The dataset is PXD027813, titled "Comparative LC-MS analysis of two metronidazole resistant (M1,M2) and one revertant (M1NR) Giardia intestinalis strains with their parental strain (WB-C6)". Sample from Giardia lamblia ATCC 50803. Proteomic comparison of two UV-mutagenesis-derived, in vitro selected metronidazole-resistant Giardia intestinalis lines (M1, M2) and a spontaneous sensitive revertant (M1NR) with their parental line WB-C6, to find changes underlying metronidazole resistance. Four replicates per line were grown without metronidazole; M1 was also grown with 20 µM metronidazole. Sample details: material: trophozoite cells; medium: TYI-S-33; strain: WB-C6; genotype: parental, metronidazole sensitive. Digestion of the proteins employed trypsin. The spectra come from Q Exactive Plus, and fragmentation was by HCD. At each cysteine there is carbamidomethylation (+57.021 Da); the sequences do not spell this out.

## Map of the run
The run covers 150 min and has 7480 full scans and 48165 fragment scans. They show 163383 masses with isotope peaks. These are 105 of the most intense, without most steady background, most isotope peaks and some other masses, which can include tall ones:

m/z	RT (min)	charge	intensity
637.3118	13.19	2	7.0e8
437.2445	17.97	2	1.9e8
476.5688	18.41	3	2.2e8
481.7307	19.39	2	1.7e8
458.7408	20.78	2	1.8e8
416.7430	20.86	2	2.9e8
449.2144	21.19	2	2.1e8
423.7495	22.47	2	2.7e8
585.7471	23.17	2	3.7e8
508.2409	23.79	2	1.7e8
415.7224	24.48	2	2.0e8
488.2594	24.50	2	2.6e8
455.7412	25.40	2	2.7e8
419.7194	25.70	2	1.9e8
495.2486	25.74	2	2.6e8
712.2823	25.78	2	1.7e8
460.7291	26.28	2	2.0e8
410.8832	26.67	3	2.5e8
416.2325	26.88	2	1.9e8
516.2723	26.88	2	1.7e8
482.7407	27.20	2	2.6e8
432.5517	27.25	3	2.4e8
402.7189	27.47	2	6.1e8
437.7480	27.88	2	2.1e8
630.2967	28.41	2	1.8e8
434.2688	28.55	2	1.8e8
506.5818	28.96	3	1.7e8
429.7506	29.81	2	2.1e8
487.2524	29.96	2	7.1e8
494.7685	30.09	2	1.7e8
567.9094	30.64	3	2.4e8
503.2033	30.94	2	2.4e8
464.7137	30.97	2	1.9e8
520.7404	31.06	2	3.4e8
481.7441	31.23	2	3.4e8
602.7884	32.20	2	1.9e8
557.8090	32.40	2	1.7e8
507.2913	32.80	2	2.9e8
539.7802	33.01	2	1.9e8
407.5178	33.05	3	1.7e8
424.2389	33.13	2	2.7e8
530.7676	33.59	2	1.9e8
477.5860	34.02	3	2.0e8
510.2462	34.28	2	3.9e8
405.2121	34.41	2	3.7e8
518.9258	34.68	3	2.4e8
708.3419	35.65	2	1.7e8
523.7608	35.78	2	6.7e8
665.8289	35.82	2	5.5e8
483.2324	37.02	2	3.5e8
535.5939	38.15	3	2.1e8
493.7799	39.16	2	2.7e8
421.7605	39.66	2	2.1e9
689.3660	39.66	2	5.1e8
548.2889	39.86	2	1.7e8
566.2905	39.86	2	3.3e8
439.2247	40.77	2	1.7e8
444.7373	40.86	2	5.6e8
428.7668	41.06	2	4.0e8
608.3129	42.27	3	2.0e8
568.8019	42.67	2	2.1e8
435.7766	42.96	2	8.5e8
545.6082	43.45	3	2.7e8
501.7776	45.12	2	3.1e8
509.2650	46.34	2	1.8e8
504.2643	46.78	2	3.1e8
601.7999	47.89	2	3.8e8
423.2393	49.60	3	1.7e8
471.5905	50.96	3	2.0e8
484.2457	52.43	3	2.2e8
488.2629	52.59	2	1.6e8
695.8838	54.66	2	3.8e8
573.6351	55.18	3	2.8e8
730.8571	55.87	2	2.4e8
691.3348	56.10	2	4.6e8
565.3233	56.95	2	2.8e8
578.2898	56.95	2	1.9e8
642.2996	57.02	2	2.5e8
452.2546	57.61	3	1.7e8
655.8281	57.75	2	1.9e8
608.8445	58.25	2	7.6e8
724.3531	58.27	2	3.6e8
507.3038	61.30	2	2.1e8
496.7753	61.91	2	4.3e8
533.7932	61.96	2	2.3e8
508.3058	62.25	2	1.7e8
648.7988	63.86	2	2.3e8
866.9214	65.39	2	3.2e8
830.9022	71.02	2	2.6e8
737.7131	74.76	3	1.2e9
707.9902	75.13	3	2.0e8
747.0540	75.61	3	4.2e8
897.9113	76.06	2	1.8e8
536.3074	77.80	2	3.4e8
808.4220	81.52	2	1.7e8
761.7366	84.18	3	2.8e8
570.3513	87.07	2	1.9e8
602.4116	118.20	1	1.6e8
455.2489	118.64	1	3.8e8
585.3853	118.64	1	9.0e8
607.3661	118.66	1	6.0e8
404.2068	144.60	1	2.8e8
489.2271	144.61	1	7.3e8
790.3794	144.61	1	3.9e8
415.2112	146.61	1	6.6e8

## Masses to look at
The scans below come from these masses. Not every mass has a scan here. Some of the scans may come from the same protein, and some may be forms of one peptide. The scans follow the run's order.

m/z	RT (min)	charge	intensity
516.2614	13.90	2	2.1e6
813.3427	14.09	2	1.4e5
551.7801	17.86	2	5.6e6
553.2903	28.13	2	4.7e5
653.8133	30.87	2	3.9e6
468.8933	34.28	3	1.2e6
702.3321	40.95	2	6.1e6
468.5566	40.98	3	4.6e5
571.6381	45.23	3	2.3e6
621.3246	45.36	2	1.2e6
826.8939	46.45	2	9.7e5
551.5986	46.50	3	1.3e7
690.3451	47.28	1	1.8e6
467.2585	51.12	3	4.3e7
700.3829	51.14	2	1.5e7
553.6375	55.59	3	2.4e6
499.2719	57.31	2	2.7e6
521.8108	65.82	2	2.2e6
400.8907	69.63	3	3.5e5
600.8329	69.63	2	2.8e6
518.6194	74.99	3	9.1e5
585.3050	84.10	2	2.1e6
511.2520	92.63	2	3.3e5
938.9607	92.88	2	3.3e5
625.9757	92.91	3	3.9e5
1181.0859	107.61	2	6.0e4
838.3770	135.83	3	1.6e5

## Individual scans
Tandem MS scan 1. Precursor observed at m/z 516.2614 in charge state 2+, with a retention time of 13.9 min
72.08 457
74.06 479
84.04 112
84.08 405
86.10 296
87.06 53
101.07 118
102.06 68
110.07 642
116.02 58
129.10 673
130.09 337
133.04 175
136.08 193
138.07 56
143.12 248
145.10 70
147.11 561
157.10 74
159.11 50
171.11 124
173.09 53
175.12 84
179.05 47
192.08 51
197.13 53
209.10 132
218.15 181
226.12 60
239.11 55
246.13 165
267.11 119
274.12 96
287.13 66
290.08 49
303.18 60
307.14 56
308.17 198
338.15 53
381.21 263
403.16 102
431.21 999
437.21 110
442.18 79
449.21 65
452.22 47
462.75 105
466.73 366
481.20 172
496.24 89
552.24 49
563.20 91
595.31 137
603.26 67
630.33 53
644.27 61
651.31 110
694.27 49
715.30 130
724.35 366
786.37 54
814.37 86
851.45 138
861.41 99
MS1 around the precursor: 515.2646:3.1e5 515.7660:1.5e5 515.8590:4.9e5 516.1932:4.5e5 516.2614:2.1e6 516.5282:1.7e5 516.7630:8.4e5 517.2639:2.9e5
Possible peptides:
* VAHEVDYAK | 99%
From: 60S ribosomal protein L7a (GL50803_0017244, A8BLL7)
Identified fragments:
431.21  y7 2+
129.10  y1-H2O
110.07  immonium H
147.11  y1
72.08  immonium V
84.08  immonium K-NH3
466.73  y8 2+
724.35  y6
130.09  y1-NH3
381.21  y3
143.12  a2
308.17  b3
136.08  immonium Y
218.15  y2
481.20  int. HEVD
595.31  y5
209.10  int. AH
171.11  b2
267.11  int. HE
84.04  immonium E-H2O
651.31  b6
437.21  b4
861.41  y7
496.24  y4
814.37  b7
102.06  immonium E
239.11  int. HE-CO
338.15  int. AHE

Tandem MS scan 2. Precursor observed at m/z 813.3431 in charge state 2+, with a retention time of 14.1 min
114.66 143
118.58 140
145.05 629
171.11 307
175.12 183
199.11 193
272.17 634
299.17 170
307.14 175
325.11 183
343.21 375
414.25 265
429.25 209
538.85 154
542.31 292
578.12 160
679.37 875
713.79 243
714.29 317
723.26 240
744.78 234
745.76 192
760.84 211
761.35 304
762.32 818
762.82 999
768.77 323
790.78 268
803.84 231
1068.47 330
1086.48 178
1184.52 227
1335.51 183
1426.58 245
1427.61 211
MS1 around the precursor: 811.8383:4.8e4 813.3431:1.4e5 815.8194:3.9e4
Possible peptides:
* TPGADDCNDHQAAPR via the M+1 peak | 99%
From: Kinase, NEK (GL50803_00112518, A8B9W0)
Identified fragments:
762.82  y14 2+ isotope
679.37  y6
762.32  y14 2+
272.17  y2
343.21  y3
1068.47  y9
714.29  y13 2+ isotope
171.11  a2
542.31  y5
414.25  y4
1426.58  y13
713.79  y13 2+
803.84  prec-H2O 2+
199.11  b2
175.12  y1
1335.51  b13-H2O

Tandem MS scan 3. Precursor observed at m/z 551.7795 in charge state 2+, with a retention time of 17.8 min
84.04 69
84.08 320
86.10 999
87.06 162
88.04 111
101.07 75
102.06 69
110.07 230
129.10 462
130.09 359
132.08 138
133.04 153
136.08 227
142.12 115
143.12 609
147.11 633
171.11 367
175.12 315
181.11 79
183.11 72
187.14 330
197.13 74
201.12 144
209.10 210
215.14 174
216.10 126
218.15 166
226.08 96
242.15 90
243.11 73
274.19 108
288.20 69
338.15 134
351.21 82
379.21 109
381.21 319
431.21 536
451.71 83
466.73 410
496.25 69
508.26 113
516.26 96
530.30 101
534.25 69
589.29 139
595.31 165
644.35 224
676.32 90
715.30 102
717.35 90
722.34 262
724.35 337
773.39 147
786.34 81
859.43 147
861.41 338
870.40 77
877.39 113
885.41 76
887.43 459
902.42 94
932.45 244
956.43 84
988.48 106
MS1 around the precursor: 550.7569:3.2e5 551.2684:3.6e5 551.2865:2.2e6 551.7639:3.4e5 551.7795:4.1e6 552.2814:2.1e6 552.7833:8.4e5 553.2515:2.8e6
Compared with scan 1, the neutral mass is about 71.04 Da heavier. Shared peaks include scan 1's y2, y3, y4, y5, y6, y7, y7 2+ and y8 2+. Moved by the same mass: that scan's b2 to 242.15 (b3 here), b3 to 379.21 (b4 here), b4 to 508.26 (b5 here), b6 to 722.34 (b7 here), b7 to 885.41 (b8 here).
Possible peptides:
* AVAHEVDYAK | 99%
From: 60S ribosomal protein L7a (GL50803_0017244, A8BLL7)
Identified fragments:
147.11  y1
143.12  a2
431.21  y7 2+
129.10  y1-H2O
466.73  y8 2+
171.11  b2
130.09  y1-NH3
861.41  y7
724.35  y6
84.08  immonium K-NH3
381.21  y3
722.34  b7
932.45  y8
110.07  immonium H
136.08  immonium Y
209.10  int. AH
218.15  y2
595.31  y5
201.12  y2-NH3
338.15  int. AHE
508.26  b5
88.04  immonium D
379.21  b4
516.26  y9 2+
242.15  b3
351.21  a4
181.11  int. AH-CO
885.41  b8
496.25  y4
84.04  immonium E-H2O
102.06  immonium E

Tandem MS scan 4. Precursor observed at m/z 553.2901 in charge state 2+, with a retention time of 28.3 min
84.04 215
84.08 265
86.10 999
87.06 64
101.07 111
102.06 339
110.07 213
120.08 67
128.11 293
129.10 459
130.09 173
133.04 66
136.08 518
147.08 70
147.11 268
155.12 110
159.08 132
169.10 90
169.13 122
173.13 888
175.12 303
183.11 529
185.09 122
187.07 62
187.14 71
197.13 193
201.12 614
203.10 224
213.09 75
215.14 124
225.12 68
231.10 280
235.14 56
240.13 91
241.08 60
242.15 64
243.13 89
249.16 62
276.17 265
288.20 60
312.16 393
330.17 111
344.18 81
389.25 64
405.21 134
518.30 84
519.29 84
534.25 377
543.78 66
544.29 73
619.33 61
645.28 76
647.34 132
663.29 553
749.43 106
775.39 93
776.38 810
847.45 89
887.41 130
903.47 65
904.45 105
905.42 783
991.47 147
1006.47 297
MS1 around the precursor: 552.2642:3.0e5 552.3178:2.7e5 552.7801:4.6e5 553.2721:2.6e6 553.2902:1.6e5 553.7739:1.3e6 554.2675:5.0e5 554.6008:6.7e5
Possible peptides:
* TTEALESQVK | 60%
From: Ankyrin repeat protein 1 (GL50803_0015958, A8BZ07), if the peptide is right
Identified fragments:
86.10  immonium L/I
129.10  y1-H2O
102.06  immonium E
147.11  y1
84.08  immonium K-NH3
203.10  b2
84.04  immonium E-H2O
130.09  y1-NH3
185.09  b2-H2O
101.07  immonium Q
544.29  prec-H2O 2+
903.47  y8

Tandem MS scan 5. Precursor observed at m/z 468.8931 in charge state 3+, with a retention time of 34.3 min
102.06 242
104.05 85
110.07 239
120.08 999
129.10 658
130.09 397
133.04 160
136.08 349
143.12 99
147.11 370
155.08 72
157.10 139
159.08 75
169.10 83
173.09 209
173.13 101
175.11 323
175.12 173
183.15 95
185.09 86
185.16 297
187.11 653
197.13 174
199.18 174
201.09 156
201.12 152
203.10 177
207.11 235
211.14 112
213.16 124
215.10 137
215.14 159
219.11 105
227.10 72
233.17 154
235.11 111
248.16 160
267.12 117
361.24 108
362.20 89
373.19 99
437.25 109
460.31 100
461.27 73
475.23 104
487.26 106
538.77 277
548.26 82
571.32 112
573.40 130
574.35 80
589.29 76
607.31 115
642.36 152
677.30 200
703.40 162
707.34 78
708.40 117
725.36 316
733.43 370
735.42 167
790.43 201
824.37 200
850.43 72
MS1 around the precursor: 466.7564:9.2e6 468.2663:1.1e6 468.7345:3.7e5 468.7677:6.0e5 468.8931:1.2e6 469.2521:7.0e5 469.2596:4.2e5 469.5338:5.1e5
Possible peptides:
* DVNPEDKPTFDK | 90%
From: 60S ribosomal protein L7a (GL50803_0017244, A8BLL7)
Identified fragments:
120.08  immonium F
129.10  y1-H2O
187.11  a2
130.09  y1-NH3
147.11  y1
538.77  y9 2+
102.06  immonium E
215.10  b2
607.31  y5
850.43  y7

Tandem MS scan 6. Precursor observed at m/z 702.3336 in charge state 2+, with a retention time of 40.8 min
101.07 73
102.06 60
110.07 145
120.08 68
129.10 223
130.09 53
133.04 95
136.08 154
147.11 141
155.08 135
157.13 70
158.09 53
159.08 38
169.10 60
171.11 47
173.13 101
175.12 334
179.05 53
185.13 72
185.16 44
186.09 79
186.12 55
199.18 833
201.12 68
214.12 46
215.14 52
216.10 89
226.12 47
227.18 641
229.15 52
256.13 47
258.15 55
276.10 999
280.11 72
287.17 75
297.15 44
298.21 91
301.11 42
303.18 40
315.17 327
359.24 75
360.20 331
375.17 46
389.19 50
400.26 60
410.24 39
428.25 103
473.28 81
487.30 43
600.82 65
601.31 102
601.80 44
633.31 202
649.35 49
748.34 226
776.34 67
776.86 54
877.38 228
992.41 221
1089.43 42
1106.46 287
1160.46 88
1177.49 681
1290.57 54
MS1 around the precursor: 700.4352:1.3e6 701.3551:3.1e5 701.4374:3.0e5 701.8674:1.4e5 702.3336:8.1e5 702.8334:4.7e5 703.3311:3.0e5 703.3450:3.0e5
Possible peptides:
* ILANDEDCIGQR | 99%
From: Kinase, NEK (GL50803_00112518, A8B9W0)
Identified fragments:
199.18  a2
1177.49  y10
227.18  b2
175.12  y1
360.20  y3
1106.46  y9
877.38  y7
748.34  y6
992.41  y8
633.31  y5
133.04  immonium C(cam)
298.21  b3
1160.46  y10-NH3
473.28  y4
186.09  int. AN
101.07  immonium Q
185.13  int. LA
157.13  int. LA-CO
102.06  immonium E
1290.57  y11
158.09  y1-NH3
171.11  int. IG
1089.43  y9-NH3
301.11  int. AND
303.18  y2

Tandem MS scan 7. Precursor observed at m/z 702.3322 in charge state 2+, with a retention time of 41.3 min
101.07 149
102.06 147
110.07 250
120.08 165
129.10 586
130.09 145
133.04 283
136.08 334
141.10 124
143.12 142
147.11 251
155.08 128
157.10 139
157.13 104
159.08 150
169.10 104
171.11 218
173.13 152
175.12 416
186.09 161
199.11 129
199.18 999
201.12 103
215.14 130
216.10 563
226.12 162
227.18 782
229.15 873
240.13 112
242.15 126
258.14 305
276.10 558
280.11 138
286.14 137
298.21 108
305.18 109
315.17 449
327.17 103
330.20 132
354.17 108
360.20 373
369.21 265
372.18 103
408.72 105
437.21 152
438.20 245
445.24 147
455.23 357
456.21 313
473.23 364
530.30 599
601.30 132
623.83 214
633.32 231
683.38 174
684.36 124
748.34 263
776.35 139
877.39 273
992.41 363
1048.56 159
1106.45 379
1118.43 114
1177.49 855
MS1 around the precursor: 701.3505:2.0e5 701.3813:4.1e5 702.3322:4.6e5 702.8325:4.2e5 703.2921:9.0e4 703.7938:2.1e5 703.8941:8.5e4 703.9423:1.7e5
Same precursor as scan 6. Recurring here: scan 6's y1, y3, y5, y6, y7, y8, y9 and y10.
Possible peptides:
* ILANDEDCIGQR | 99%
From: Kinase, NEK (GL50803_00112518, A8B9W0)
Identified fragments:
199.18  a2
1177.49  y10
227.18  b2
175.12  y1
1106.45  y9
360.20  y3
992.41  y8
133.04  immonium C(cam)
877.39  y7
748.34  y6
633.32  y5
101.07  immonium Q
102.06  immonium E
298.21  b3

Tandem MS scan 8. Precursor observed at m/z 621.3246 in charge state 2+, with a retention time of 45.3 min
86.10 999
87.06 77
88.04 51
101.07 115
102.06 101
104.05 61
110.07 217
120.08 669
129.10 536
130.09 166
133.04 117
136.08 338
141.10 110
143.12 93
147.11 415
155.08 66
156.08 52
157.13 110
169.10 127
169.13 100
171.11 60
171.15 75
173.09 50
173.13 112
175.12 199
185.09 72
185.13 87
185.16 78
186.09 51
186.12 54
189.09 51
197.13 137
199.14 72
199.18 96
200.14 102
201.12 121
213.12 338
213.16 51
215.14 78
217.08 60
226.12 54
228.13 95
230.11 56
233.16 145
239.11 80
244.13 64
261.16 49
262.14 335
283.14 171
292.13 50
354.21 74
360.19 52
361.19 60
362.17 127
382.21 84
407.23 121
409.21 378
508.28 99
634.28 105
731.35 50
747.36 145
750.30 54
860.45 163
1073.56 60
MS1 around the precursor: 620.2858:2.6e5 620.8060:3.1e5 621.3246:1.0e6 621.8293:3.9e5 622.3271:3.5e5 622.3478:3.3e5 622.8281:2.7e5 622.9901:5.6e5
Possible peptides:
* PANVLISADGER | 90%
From: Kinase, NEK (GL50803_00112518, A8B9W0)
Identified fragments:
86.10  immonium L/I
175.12  y1
283.14  b3
860.45  y8
747.36  y7
169.10  b2
141.10  a2
634.28  y6
102.06  immonium E
382.21  b4
87.06  immonium N
354.21  a4
1073.56  y10
361.19  y3
88.04  immonium D

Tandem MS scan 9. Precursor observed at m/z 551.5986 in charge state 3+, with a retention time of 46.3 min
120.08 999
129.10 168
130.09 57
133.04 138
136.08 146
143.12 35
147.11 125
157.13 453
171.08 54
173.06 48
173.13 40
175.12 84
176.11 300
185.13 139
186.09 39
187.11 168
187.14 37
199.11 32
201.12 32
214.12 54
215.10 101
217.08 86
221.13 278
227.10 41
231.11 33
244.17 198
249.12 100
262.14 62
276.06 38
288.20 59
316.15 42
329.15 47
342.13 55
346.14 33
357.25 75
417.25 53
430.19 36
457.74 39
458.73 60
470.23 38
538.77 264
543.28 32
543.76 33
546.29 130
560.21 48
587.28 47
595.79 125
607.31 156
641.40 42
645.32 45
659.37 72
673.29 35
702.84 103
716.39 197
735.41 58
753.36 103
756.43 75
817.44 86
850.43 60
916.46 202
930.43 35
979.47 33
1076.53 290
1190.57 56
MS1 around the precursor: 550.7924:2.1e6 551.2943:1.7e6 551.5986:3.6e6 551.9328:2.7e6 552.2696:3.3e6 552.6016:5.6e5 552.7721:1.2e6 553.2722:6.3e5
Against scan 5, this peptide measures about 248.12 Da heavier. Recurring here: scan 5's y1, y5, y7 and y9 2+.
Possible peptides:
* FTDVNPEDKPTFDK | 99%
From: 60S ribosomal protein L7a (GL50803_0017244, A8BLL7)
Identified fragments:
120.08  immonium F
1076.53  y9
221.13  a2
538.77  y9 2+
187.11  int. DV-CO
129.10  y1-H2O
607.31  y5
595.79  y10 2+
147.11  y1
702.84  y12 2+
753.36  y13 2+
215.10  int. DV
249.12  b2
217.08  int. TD
262.14  y2
850.43  y7
735.41  y6
130.09  y1-NH3
1190.57  y10
342.13  int. PED
214.12  int. VN
329.15  int. DVN
587.28  y10-NH3 2+
645.32  y11 2+
316.15  int. TDV
227.10  int. PE
470.23  int. PEDK
430.19  int. TDVN
346.14  b3-H2O
979.47  y8
231.11  b2-H2O
199.11  int. PT

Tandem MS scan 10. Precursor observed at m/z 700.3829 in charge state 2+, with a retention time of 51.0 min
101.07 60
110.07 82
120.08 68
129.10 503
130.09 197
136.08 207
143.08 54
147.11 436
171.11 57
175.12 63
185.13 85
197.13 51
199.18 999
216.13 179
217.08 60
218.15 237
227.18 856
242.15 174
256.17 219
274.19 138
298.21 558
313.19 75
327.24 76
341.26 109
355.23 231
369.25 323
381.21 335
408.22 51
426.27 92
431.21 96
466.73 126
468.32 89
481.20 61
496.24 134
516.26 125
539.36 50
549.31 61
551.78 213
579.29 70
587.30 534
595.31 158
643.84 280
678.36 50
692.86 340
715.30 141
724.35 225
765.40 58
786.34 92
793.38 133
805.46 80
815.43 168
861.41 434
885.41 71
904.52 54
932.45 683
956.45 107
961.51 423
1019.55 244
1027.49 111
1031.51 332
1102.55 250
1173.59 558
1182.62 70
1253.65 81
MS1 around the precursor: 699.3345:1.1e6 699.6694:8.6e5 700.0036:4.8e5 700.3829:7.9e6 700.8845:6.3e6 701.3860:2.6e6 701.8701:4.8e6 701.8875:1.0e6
Against scan 3, this peptide measures about 297.21 Da heavier. Recurring here: scan 3's y4, y5, y6, y7, y7 2+, y8, y8 2+ and y9 2+. Shifted by that mass: that scan's b2 to 468.32 (b5 here), b3 to 539.36 (b6 here), b5 to 805.46 (b8 here), b7 to 1019.55 (b10 here), b8 to 1182.62 (b11 here).
Possible peptides:
* ILAAVAHEVDYAK | 99%
From: 60S ribosomal protein L7a (GL50803_0017244, A8BLL7)
Identified fragments:
199.18  a2
227.18  b2
932.45  y8
298.21  b3
1173.59  y11
587.30  y11 2+
129.10  y1-H2O
147.11  y1
861.41  y7
381.21  y3
1031.51  y9
369.25  b4
643.84  y12 2+
1102.55  y10
1019.55  b10
218.15  y2
355.23  int. LAAV
724.35  y6
256.17  int. LAA
551.78  y10 2+
136.08  immonium Y
130.09  y1-NH3
242.15  int. AAV
595.31  y5
496.24  y4
466.73  y8 2+
516.26  y9 2+
341.26  a4
431.21  y7 2+
468.32  b5
185.13  int. LA
110.07  immonium H
1253.65  b12
805.46  b8
313.19  int. AAVA
1182.62  b11
481.20  int. HEVD
171.11  int. AV
904.52  b9
143.08  int. AA
539.36  b6

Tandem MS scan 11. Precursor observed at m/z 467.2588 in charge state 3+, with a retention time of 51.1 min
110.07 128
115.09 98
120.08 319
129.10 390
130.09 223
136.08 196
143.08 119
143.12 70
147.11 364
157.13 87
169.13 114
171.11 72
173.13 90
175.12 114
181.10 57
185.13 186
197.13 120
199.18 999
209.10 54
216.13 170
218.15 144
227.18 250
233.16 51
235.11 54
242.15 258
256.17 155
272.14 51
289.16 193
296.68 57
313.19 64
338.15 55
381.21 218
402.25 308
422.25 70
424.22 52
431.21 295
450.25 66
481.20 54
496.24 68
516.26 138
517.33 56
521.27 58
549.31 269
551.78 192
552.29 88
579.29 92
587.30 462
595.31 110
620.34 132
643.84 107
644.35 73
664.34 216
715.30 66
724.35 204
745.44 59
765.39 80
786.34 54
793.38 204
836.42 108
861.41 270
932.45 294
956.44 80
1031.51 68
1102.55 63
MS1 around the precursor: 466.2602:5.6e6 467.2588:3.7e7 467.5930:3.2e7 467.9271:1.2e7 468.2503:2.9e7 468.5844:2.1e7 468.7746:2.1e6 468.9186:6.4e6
The same neutral mass as scan 10, in a different charge state and at about the same time. The peaks in common include that scan's y7 2+, y8, y9, y9 2+, y10, y10 2+, y11 2+ and y12 2+.
Possible peptides:
* ILAAVAHEVDYAK | 99%
From: 60S ribosomal protein L7a (GL50803_0017244, A8BLL7)
Identified fragments:
199.18  a2
587.30  y11 2+
129.10  y1-H2O
147.11  y1
431.21  y7 2+
932.45  y8
861.41  y7
242.15  int. AAV
227.18  b2
130.09  y1-NH3
381.21  y3
724.35  y6
136.08  immonium Y
551.78  y10 2+
185.13  int. LA
256.17  int. LAA
218.15  y2
516.26  y9 2+
110.07  immonium H
143.08  int. AA
595.31  y5
643.84  y12 2+
115.09  int. AA-CO
157.13  int. LA-CO
171.11  int. AV
143.12  int. AV-CO
1031.51  y9
496.24  y4
313.19  int. AAVA
1102.55  y10
338.15  int. AHE
481.20  int. HEVD
209.10  int. AH
235.11  int. YA

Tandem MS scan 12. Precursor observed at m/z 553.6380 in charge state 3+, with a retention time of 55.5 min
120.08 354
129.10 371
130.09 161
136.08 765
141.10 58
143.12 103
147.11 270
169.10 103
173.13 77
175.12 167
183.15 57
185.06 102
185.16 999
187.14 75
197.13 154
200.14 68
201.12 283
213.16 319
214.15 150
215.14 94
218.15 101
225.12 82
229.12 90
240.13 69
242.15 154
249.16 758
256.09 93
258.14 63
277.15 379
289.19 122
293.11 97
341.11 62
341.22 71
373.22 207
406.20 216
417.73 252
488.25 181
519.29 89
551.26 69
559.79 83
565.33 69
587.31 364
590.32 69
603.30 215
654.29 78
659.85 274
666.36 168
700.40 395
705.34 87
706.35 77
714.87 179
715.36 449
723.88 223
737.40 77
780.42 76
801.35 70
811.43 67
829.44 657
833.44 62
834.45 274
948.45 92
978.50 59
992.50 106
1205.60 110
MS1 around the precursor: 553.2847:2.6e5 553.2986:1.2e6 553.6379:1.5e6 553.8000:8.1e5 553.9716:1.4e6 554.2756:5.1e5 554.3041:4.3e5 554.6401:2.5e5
Possible peptides:
* VIQLSGLDKDSVDAAK | 99%
From: Kinase, NEK (GL50803_00112518, A8B9W0)
Identified fragments:
185.16  a2
715.36  y14-NH3 2+
129.10  y1-H2O
213.16  b2
201.12  y2-NH3
659.85  y13 2+
147.11  y1
723.88  y14 2+
603.30  y12 2+
714.87  y14-H2O 2+
130.09  y1-NH3
289.19  y3
1205.60  y12
218.15  y2
705.34  y7
559.79  y11 2+
780.42  y15 2+
341.22  b3
590.32  y6
240.13  int. LSG-H2O
200.14  y2-H2O
258.14  int. LSG
833.44  y8

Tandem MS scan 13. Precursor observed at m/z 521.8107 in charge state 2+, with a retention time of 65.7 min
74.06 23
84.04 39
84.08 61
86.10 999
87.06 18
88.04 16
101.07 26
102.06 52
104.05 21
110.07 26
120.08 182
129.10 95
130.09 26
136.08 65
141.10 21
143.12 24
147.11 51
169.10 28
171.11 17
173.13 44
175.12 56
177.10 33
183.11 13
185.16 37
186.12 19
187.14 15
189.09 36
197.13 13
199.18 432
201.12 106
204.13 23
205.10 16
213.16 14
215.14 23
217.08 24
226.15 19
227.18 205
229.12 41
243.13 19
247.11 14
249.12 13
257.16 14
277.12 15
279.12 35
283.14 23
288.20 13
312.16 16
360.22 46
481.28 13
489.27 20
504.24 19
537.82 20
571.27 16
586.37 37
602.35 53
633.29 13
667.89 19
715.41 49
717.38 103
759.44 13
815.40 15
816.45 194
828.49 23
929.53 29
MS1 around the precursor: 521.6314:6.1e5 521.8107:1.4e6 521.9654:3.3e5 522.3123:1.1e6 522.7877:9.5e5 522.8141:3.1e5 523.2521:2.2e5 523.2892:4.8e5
Possible peptides:
* LLVDLEGGVK | 98%
From: Kinase, NEK (GL50803_00112518, A8B9W0)
Identified fragments:
86.10  immonium L/I
199.18  a2
227.18  b2
816.45  y8
201.12  int. DL-CO
717.38  y7
129.10  y1-H2O
84.08  immonium K-NH3
602.35  y6
102.06  immonium E
147.11  y1
360.22  y4
229.12  int. DL
84.04  immonium E-H2O
185.16  int. LV-CO
929.53  y9
130.09  y1-NH3
215.14  int. LE-CO
489.27  y5
243.13  int. LE
88.04  immonium D
213.16  int. LV

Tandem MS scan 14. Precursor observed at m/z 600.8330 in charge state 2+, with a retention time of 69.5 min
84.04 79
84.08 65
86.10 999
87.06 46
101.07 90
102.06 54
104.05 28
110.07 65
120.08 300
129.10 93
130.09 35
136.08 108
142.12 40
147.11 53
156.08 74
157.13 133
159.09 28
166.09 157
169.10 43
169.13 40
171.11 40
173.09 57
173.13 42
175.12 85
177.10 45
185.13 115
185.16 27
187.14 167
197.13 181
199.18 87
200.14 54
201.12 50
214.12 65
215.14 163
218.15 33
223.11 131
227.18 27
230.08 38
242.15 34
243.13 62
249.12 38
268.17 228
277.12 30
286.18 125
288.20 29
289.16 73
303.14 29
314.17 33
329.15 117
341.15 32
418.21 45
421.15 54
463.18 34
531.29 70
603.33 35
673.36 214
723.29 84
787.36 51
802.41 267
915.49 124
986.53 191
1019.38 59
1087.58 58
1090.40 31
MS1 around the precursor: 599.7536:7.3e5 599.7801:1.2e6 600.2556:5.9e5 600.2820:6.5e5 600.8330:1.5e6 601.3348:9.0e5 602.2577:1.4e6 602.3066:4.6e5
Possible peptides:
* ITALEAALENR | 99%
From: Kinase, NEK (GL50803_00112518, A8B9W0)
Identified fragments:
86.10  immonium L/I
802.41  y7
268.17  b3-H2O
673.36  y6
986.53  y9
197.13  b2-H2O
187.14  a2
215.14  b2
157.13  int. AL-CO
286.18  b3
915.49  y8
185.13  int. AL
175.12  y1
84.04  immonium E-H2O
289.16  y2
531.29  y4
243.13  int. LE
1087.58  y10
173.09  int. TA
102.06  immonium E
87.06  immonium N
418.21  y3
314.17  int. ALE

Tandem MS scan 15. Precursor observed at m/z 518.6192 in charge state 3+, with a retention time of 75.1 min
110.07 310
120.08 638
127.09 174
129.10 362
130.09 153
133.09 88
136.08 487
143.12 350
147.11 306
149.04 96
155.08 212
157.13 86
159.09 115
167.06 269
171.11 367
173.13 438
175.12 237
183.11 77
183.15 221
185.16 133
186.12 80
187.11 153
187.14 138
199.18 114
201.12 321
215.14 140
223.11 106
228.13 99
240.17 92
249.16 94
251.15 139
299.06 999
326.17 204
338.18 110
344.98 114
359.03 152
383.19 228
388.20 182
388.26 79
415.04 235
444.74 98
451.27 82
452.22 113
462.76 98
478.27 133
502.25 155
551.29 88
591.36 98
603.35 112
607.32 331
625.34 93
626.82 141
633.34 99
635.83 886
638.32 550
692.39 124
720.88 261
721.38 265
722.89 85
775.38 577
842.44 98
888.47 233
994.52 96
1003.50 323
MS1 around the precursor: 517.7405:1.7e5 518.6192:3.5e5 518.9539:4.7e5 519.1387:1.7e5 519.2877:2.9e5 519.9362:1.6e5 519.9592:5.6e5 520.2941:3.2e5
Possible peptides:
* IGIGPIDIHSVYNR | 99%
From: Uncharacterized protein (GL50803_006120, A8BLE4)
Identified fragments:
635.83  y11 2+
775.38  y6
638.32  y5
136.08  immonium Y
171.11  b2
143.12  a2
607.32  y10 2+
1003.50  y8
110.07  immonium H
721.38  y13 2+ isotope
720.88  y13 2+
175.12  y1
888.47  y7
383.19  int. GPID
155.08  int. GP
326.17  int. PID
388.20  y6 2+
127.09  int. GP-CO
502.25  y8 2+
187.11  int. SV
626.82  y11-H2O 2+
251.15  int. IH
452.22  y3
338.18  int. IHS
228.13  int. GIG
444.74  y7 2+
551.29  y4

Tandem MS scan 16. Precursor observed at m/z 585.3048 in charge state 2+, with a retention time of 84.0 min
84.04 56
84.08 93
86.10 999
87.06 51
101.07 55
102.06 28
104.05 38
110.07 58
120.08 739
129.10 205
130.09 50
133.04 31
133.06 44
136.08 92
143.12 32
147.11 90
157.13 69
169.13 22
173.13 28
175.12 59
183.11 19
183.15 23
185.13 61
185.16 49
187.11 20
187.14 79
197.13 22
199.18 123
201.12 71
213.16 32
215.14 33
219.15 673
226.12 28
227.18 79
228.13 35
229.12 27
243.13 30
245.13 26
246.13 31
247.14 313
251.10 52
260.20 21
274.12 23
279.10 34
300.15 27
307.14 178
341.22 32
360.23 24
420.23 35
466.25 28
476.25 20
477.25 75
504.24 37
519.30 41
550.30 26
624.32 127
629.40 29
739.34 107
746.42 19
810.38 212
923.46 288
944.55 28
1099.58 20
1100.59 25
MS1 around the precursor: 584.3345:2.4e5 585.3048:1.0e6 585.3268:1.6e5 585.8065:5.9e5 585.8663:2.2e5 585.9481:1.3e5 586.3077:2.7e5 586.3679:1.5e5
Possible peptides:
* FVIADFGLCK | 99%
From: Kinase, NEK (GL50803_00112518, A8B9W0)
Identified fragments:
86.10  immonium L/I
120.08  immonium F
219.15  a2
247.14  b2
923.46  y8
810.38  y7
129.10  y1-H2O
307.14  y2
624.32  y5
739.34  y6
84.08  immonium K-NH3
147.11  y1
477.25  y4
157.13  int. IA-CO
185.13  int. IA
130.09  y1-NH3
185.16  int. VI-CO
420.23  y3
213.16  int. VI
246.13  int. LC-CO
133.04  immonium C(cam)
300.15  int. IAD
360.23  b3
274.12  int. LC

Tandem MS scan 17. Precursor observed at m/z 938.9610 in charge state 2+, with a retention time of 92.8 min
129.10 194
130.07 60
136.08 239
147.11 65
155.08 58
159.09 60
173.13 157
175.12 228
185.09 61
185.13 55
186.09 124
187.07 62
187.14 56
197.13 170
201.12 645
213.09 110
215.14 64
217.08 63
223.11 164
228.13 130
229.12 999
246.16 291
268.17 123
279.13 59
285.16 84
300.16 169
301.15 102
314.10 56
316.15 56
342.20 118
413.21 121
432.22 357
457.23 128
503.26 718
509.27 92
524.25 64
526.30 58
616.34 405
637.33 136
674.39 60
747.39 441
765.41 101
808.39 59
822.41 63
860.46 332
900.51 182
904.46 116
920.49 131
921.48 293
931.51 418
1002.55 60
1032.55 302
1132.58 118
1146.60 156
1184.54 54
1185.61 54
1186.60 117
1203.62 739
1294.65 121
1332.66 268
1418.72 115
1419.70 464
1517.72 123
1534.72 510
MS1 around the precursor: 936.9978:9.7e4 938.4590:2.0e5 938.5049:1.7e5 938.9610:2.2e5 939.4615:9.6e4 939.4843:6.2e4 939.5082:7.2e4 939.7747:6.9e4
Possible peptides:
* DLIDSEGNTALMIAGEAR via the M+1 peak | 99%
From: Kinase, NEK (GL50803_00112518, A8B9W0)
Identified fragments:
229.12  b2
1203.62  y12
503.26  y5
201.12  a2
1534.72  y15
1419.70  y14
747.39  y7
931.51  y9
616.34  y6
432.22  y4
860.46  y8
1032.55  y10
246.16  y2
1332.66  y13
175.12  y1
1146.60  y11
457.23  b4
342.20  b3
1186.60  y12-NH3
217.08  int. SE
187.07  int. EG
316.15  int. IDS
185.13  int. AL
1185.61  y12-H2O

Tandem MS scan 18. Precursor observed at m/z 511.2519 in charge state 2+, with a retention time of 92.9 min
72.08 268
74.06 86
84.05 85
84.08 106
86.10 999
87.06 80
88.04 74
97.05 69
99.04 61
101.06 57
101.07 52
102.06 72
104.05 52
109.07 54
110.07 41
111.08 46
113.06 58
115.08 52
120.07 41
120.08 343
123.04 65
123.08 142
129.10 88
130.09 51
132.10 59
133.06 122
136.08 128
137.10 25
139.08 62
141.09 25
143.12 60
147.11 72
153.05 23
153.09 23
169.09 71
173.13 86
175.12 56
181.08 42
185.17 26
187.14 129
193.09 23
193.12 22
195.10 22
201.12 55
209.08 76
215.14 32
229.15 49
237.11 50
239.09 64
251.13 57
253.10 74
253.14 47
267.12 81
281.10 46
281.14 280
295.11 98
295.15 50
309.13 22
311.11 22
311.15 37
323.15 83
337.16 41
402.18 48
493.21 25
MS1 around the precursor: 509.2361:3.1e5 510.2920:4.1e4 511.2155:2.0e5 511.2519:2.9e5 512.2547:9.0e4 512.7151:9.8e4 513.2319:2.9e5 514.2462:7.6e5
Possible peptides: unidentified

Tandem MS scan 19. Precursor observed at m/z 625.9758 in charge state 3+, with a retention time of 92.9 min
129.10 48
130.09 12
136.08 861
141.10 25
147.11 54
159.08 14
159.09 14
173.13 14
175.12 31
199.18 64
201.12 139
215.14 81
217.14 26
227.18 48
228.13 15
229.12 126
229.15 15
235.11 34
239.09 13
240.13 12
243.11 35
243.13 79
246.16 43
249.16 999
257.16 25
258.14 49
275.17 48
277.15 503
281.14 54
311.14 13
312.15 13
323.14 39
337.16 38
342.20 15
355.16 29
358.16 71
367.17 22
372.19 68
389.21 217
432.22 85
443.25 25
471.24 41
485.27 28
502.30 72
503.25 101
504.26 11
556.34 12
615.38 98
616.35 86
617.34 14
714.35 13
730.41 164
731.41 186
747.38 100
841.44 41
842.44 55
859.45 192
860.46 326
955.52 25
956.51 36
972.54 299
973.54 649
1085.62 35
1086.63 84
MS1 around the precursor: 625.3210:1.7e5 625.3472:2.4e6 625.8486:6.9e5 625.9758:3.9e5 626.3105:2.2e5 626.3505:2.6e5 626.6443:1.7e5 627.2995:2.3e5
Possible peptides:
* DLIDSEGNTALMIAGEAR | 90%
From: Kinase, NEK (GL50803_00112518, A8B9W0)
Identified fragments:
860.46  y8
201.12  a2
229.12  b2
747.38  y7
616.35  y6
432.22  y4
842.44  y8-H2O
246.16  y2
175.12  y1
342.20  b3
Another precursor seems to contribute: YLLEDLLNQK [z=2] - y1 147.11, y2 275.17, b2 277.15, y3 389.21, y4 502.30, y5 615.38, y6 730.41, y7 859.45, y8 972.54, y9 1085.62

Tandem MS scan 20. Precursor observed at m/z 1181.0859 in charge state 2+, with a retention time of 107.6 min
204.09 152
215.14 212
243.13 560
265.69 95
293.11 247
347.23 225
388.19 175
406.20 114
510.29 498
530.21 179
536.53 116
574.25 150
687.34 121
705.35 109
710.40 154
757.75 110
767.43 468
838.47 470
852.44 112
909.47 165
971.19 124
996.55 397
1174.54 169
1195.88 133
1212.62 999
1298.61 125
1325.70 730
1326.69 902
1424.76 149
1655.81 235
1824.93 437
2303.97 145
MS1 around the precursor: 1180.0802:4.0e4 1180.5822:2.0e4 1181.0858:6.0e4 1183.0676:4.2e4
Possible peptides:
* ELYEGLDDVLSESAAGTVYSLK via the M+2 peak | 99%
From: Kinase, NEK (GL50803_00112518, A8B9W0)
Identified fragments:
1212.62  y12
1326.69  y13 isotope
1325.70  y13
243.13  b2
510.29  y4
838.47  y8
767.43  y7
1824.93  y18
996.55  y10
293.11  int. YE
347.23  y3
215.14  a2
388.19  b3-H2O
710.40  y6
574.25  b5-H2O
1424.76  y14
687.34  b6-H2O
406.20  b3
705.35  b6

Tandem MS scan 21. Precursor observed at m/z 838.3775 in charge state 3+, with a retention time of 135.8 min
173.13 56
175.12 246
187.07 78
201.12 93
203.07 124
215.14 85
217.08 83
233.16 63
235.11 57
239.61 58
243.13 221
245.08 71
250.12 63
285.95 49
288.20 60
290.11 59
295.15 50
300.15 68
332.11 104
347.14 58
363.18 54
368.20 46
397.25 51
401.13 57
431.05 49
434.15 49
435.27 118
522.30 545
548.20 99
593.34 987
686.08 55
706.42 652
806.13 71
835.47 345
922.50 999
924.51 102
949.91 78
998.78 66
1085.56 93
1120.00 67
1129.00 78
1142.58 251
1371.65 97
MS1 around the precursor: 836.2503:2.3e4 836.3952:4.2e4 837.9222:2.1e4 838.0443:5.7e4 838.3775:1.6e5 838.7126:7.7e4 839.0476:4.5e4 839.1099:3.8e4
Possible peptides:
* SDESFFGELENDGYSEIASFLR via the M+1 peak | 99%
From: Kinase, NEK (GL50803_00112518, A8B9W0)
Identified fragments:
922.50  y8
593.34  y5
706.42  y6
522.30  y4
835.47  y7
1142.58  y10
175.12  y1
243.13  int. EL
203.07  b2
435.27  y3
332.11  b3
548.20  b5-H2O
1371.65  y12
1085.56  y9
215.14  int. EL-CO
217.08  int. ES
187.07  int. GE
245.08  int. DE
300.15  int. GEL
288.20  y2
401.13  b4-H2O
235.11  int. SF

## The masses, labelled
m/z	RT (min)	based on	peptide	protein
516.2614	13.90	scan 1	VAHEVDYAK	60S ribosomal protein L7a (A8BLL7)
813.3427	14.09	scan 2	TPGADDCNDHQAAPR via the M+1 peak	Kinase, NEK (A8B9W0)
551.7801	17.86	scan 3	AVAHEVDYAK	60S ribosomal protein L7a (A8BLL7)
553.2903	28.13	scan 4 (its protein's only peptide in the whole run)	TTEALESQVK (uncertain)	Ankyrin repeat protein 1 (A8BZ07), if the peptide is right (rests on one peptide)
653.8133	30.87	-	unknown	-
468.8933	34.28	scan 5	DVNPEDKPTFDK	60S ribosomal protein L7a (A8BLL7)
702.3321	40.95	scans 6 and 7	ILANDEDCIGQR	Kinase, NEK (A8B9W0)
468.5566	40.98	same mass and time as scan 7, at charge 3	ILANDEDCIGQR	Kinase, NEK (A8B9W0)
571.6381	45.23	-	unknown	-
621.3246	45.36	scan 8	PANVLISADGER	Kinase, NEK (A8B9W0)
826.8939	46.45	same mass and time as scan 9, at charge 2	FTDVNPEDKPTFDK	60S ribosomal protein L7a (A8BLL7)
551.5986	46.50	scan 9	FTDVNPEDKPTFDK	60S ribosomal protein L7a (A8BLL7)
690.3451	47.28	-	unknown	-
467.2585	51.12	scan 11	ILAAVAHEVDYAK	60S ribosomal protein L7a (A8BLL7)
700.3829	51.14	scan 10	ILAAVAHEVDYAK	60S ribosomal protein L7a (A8BLL7)
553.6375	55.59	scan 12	VIQLSGLDKDSVDAAK	Kinase, NEK (A8B9W0)
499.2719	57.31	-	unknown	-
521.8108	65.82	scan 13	LLVDLEGGVK	Kinase, NEK (A8B9W0)
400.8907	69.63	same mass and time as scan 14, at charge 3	ITALEAALENR	Kinase, NEK (A8B9W0)
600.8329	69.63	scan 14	ITALEAALENR	Kinase, NEK (A8B9W0)
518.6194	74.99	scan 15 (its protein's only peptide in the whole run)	IGIGPIDIHSVYNR	Uncharacterized protein (A8BLE4) (rests on one peptide)
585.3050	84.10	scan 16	FVIADFGLCK	Kinase, NEK (A8B9W0)
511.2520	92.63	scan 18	unknown	-
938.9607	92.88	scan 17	DLIDSEGNTALMIAGEAR via the M+1 peak	Kinase, NEK (A8B9W0)
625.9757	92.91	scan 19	DLIDSEGNTALMIAGEAR	Kinase, NEK (A8B9W0)
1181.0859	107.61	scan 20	ELYEGLDDVLSESAAGTVYSLK via the M+2 peak	Kinase, NEK (A8B9W0)
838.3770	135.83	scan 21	SDESFFGELENDGYSEIASFLR via the M+1 peak	Kinase, NEK (A8B9W0)

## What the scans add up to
- Scans 1, 3, 5, 9, 10 and 11: 5 peptides of 60S ribosomal protein L7a (GL50803_0017244, A8BLL7). These scans cover residues 181-207 of its 225 residues.
- Scans 2, 6, 7, 8, 12, 13, 14, 16, 17, 19, 20 and 21: 10 peptides of Kinase, NEK (GL50803_00112518, A8B9W0). These scans cover residues 22-43, 52-67, 156-177, 313-323, 398-409, 500-517, 612-621, 655-676 and 680-694 of its 697 residues.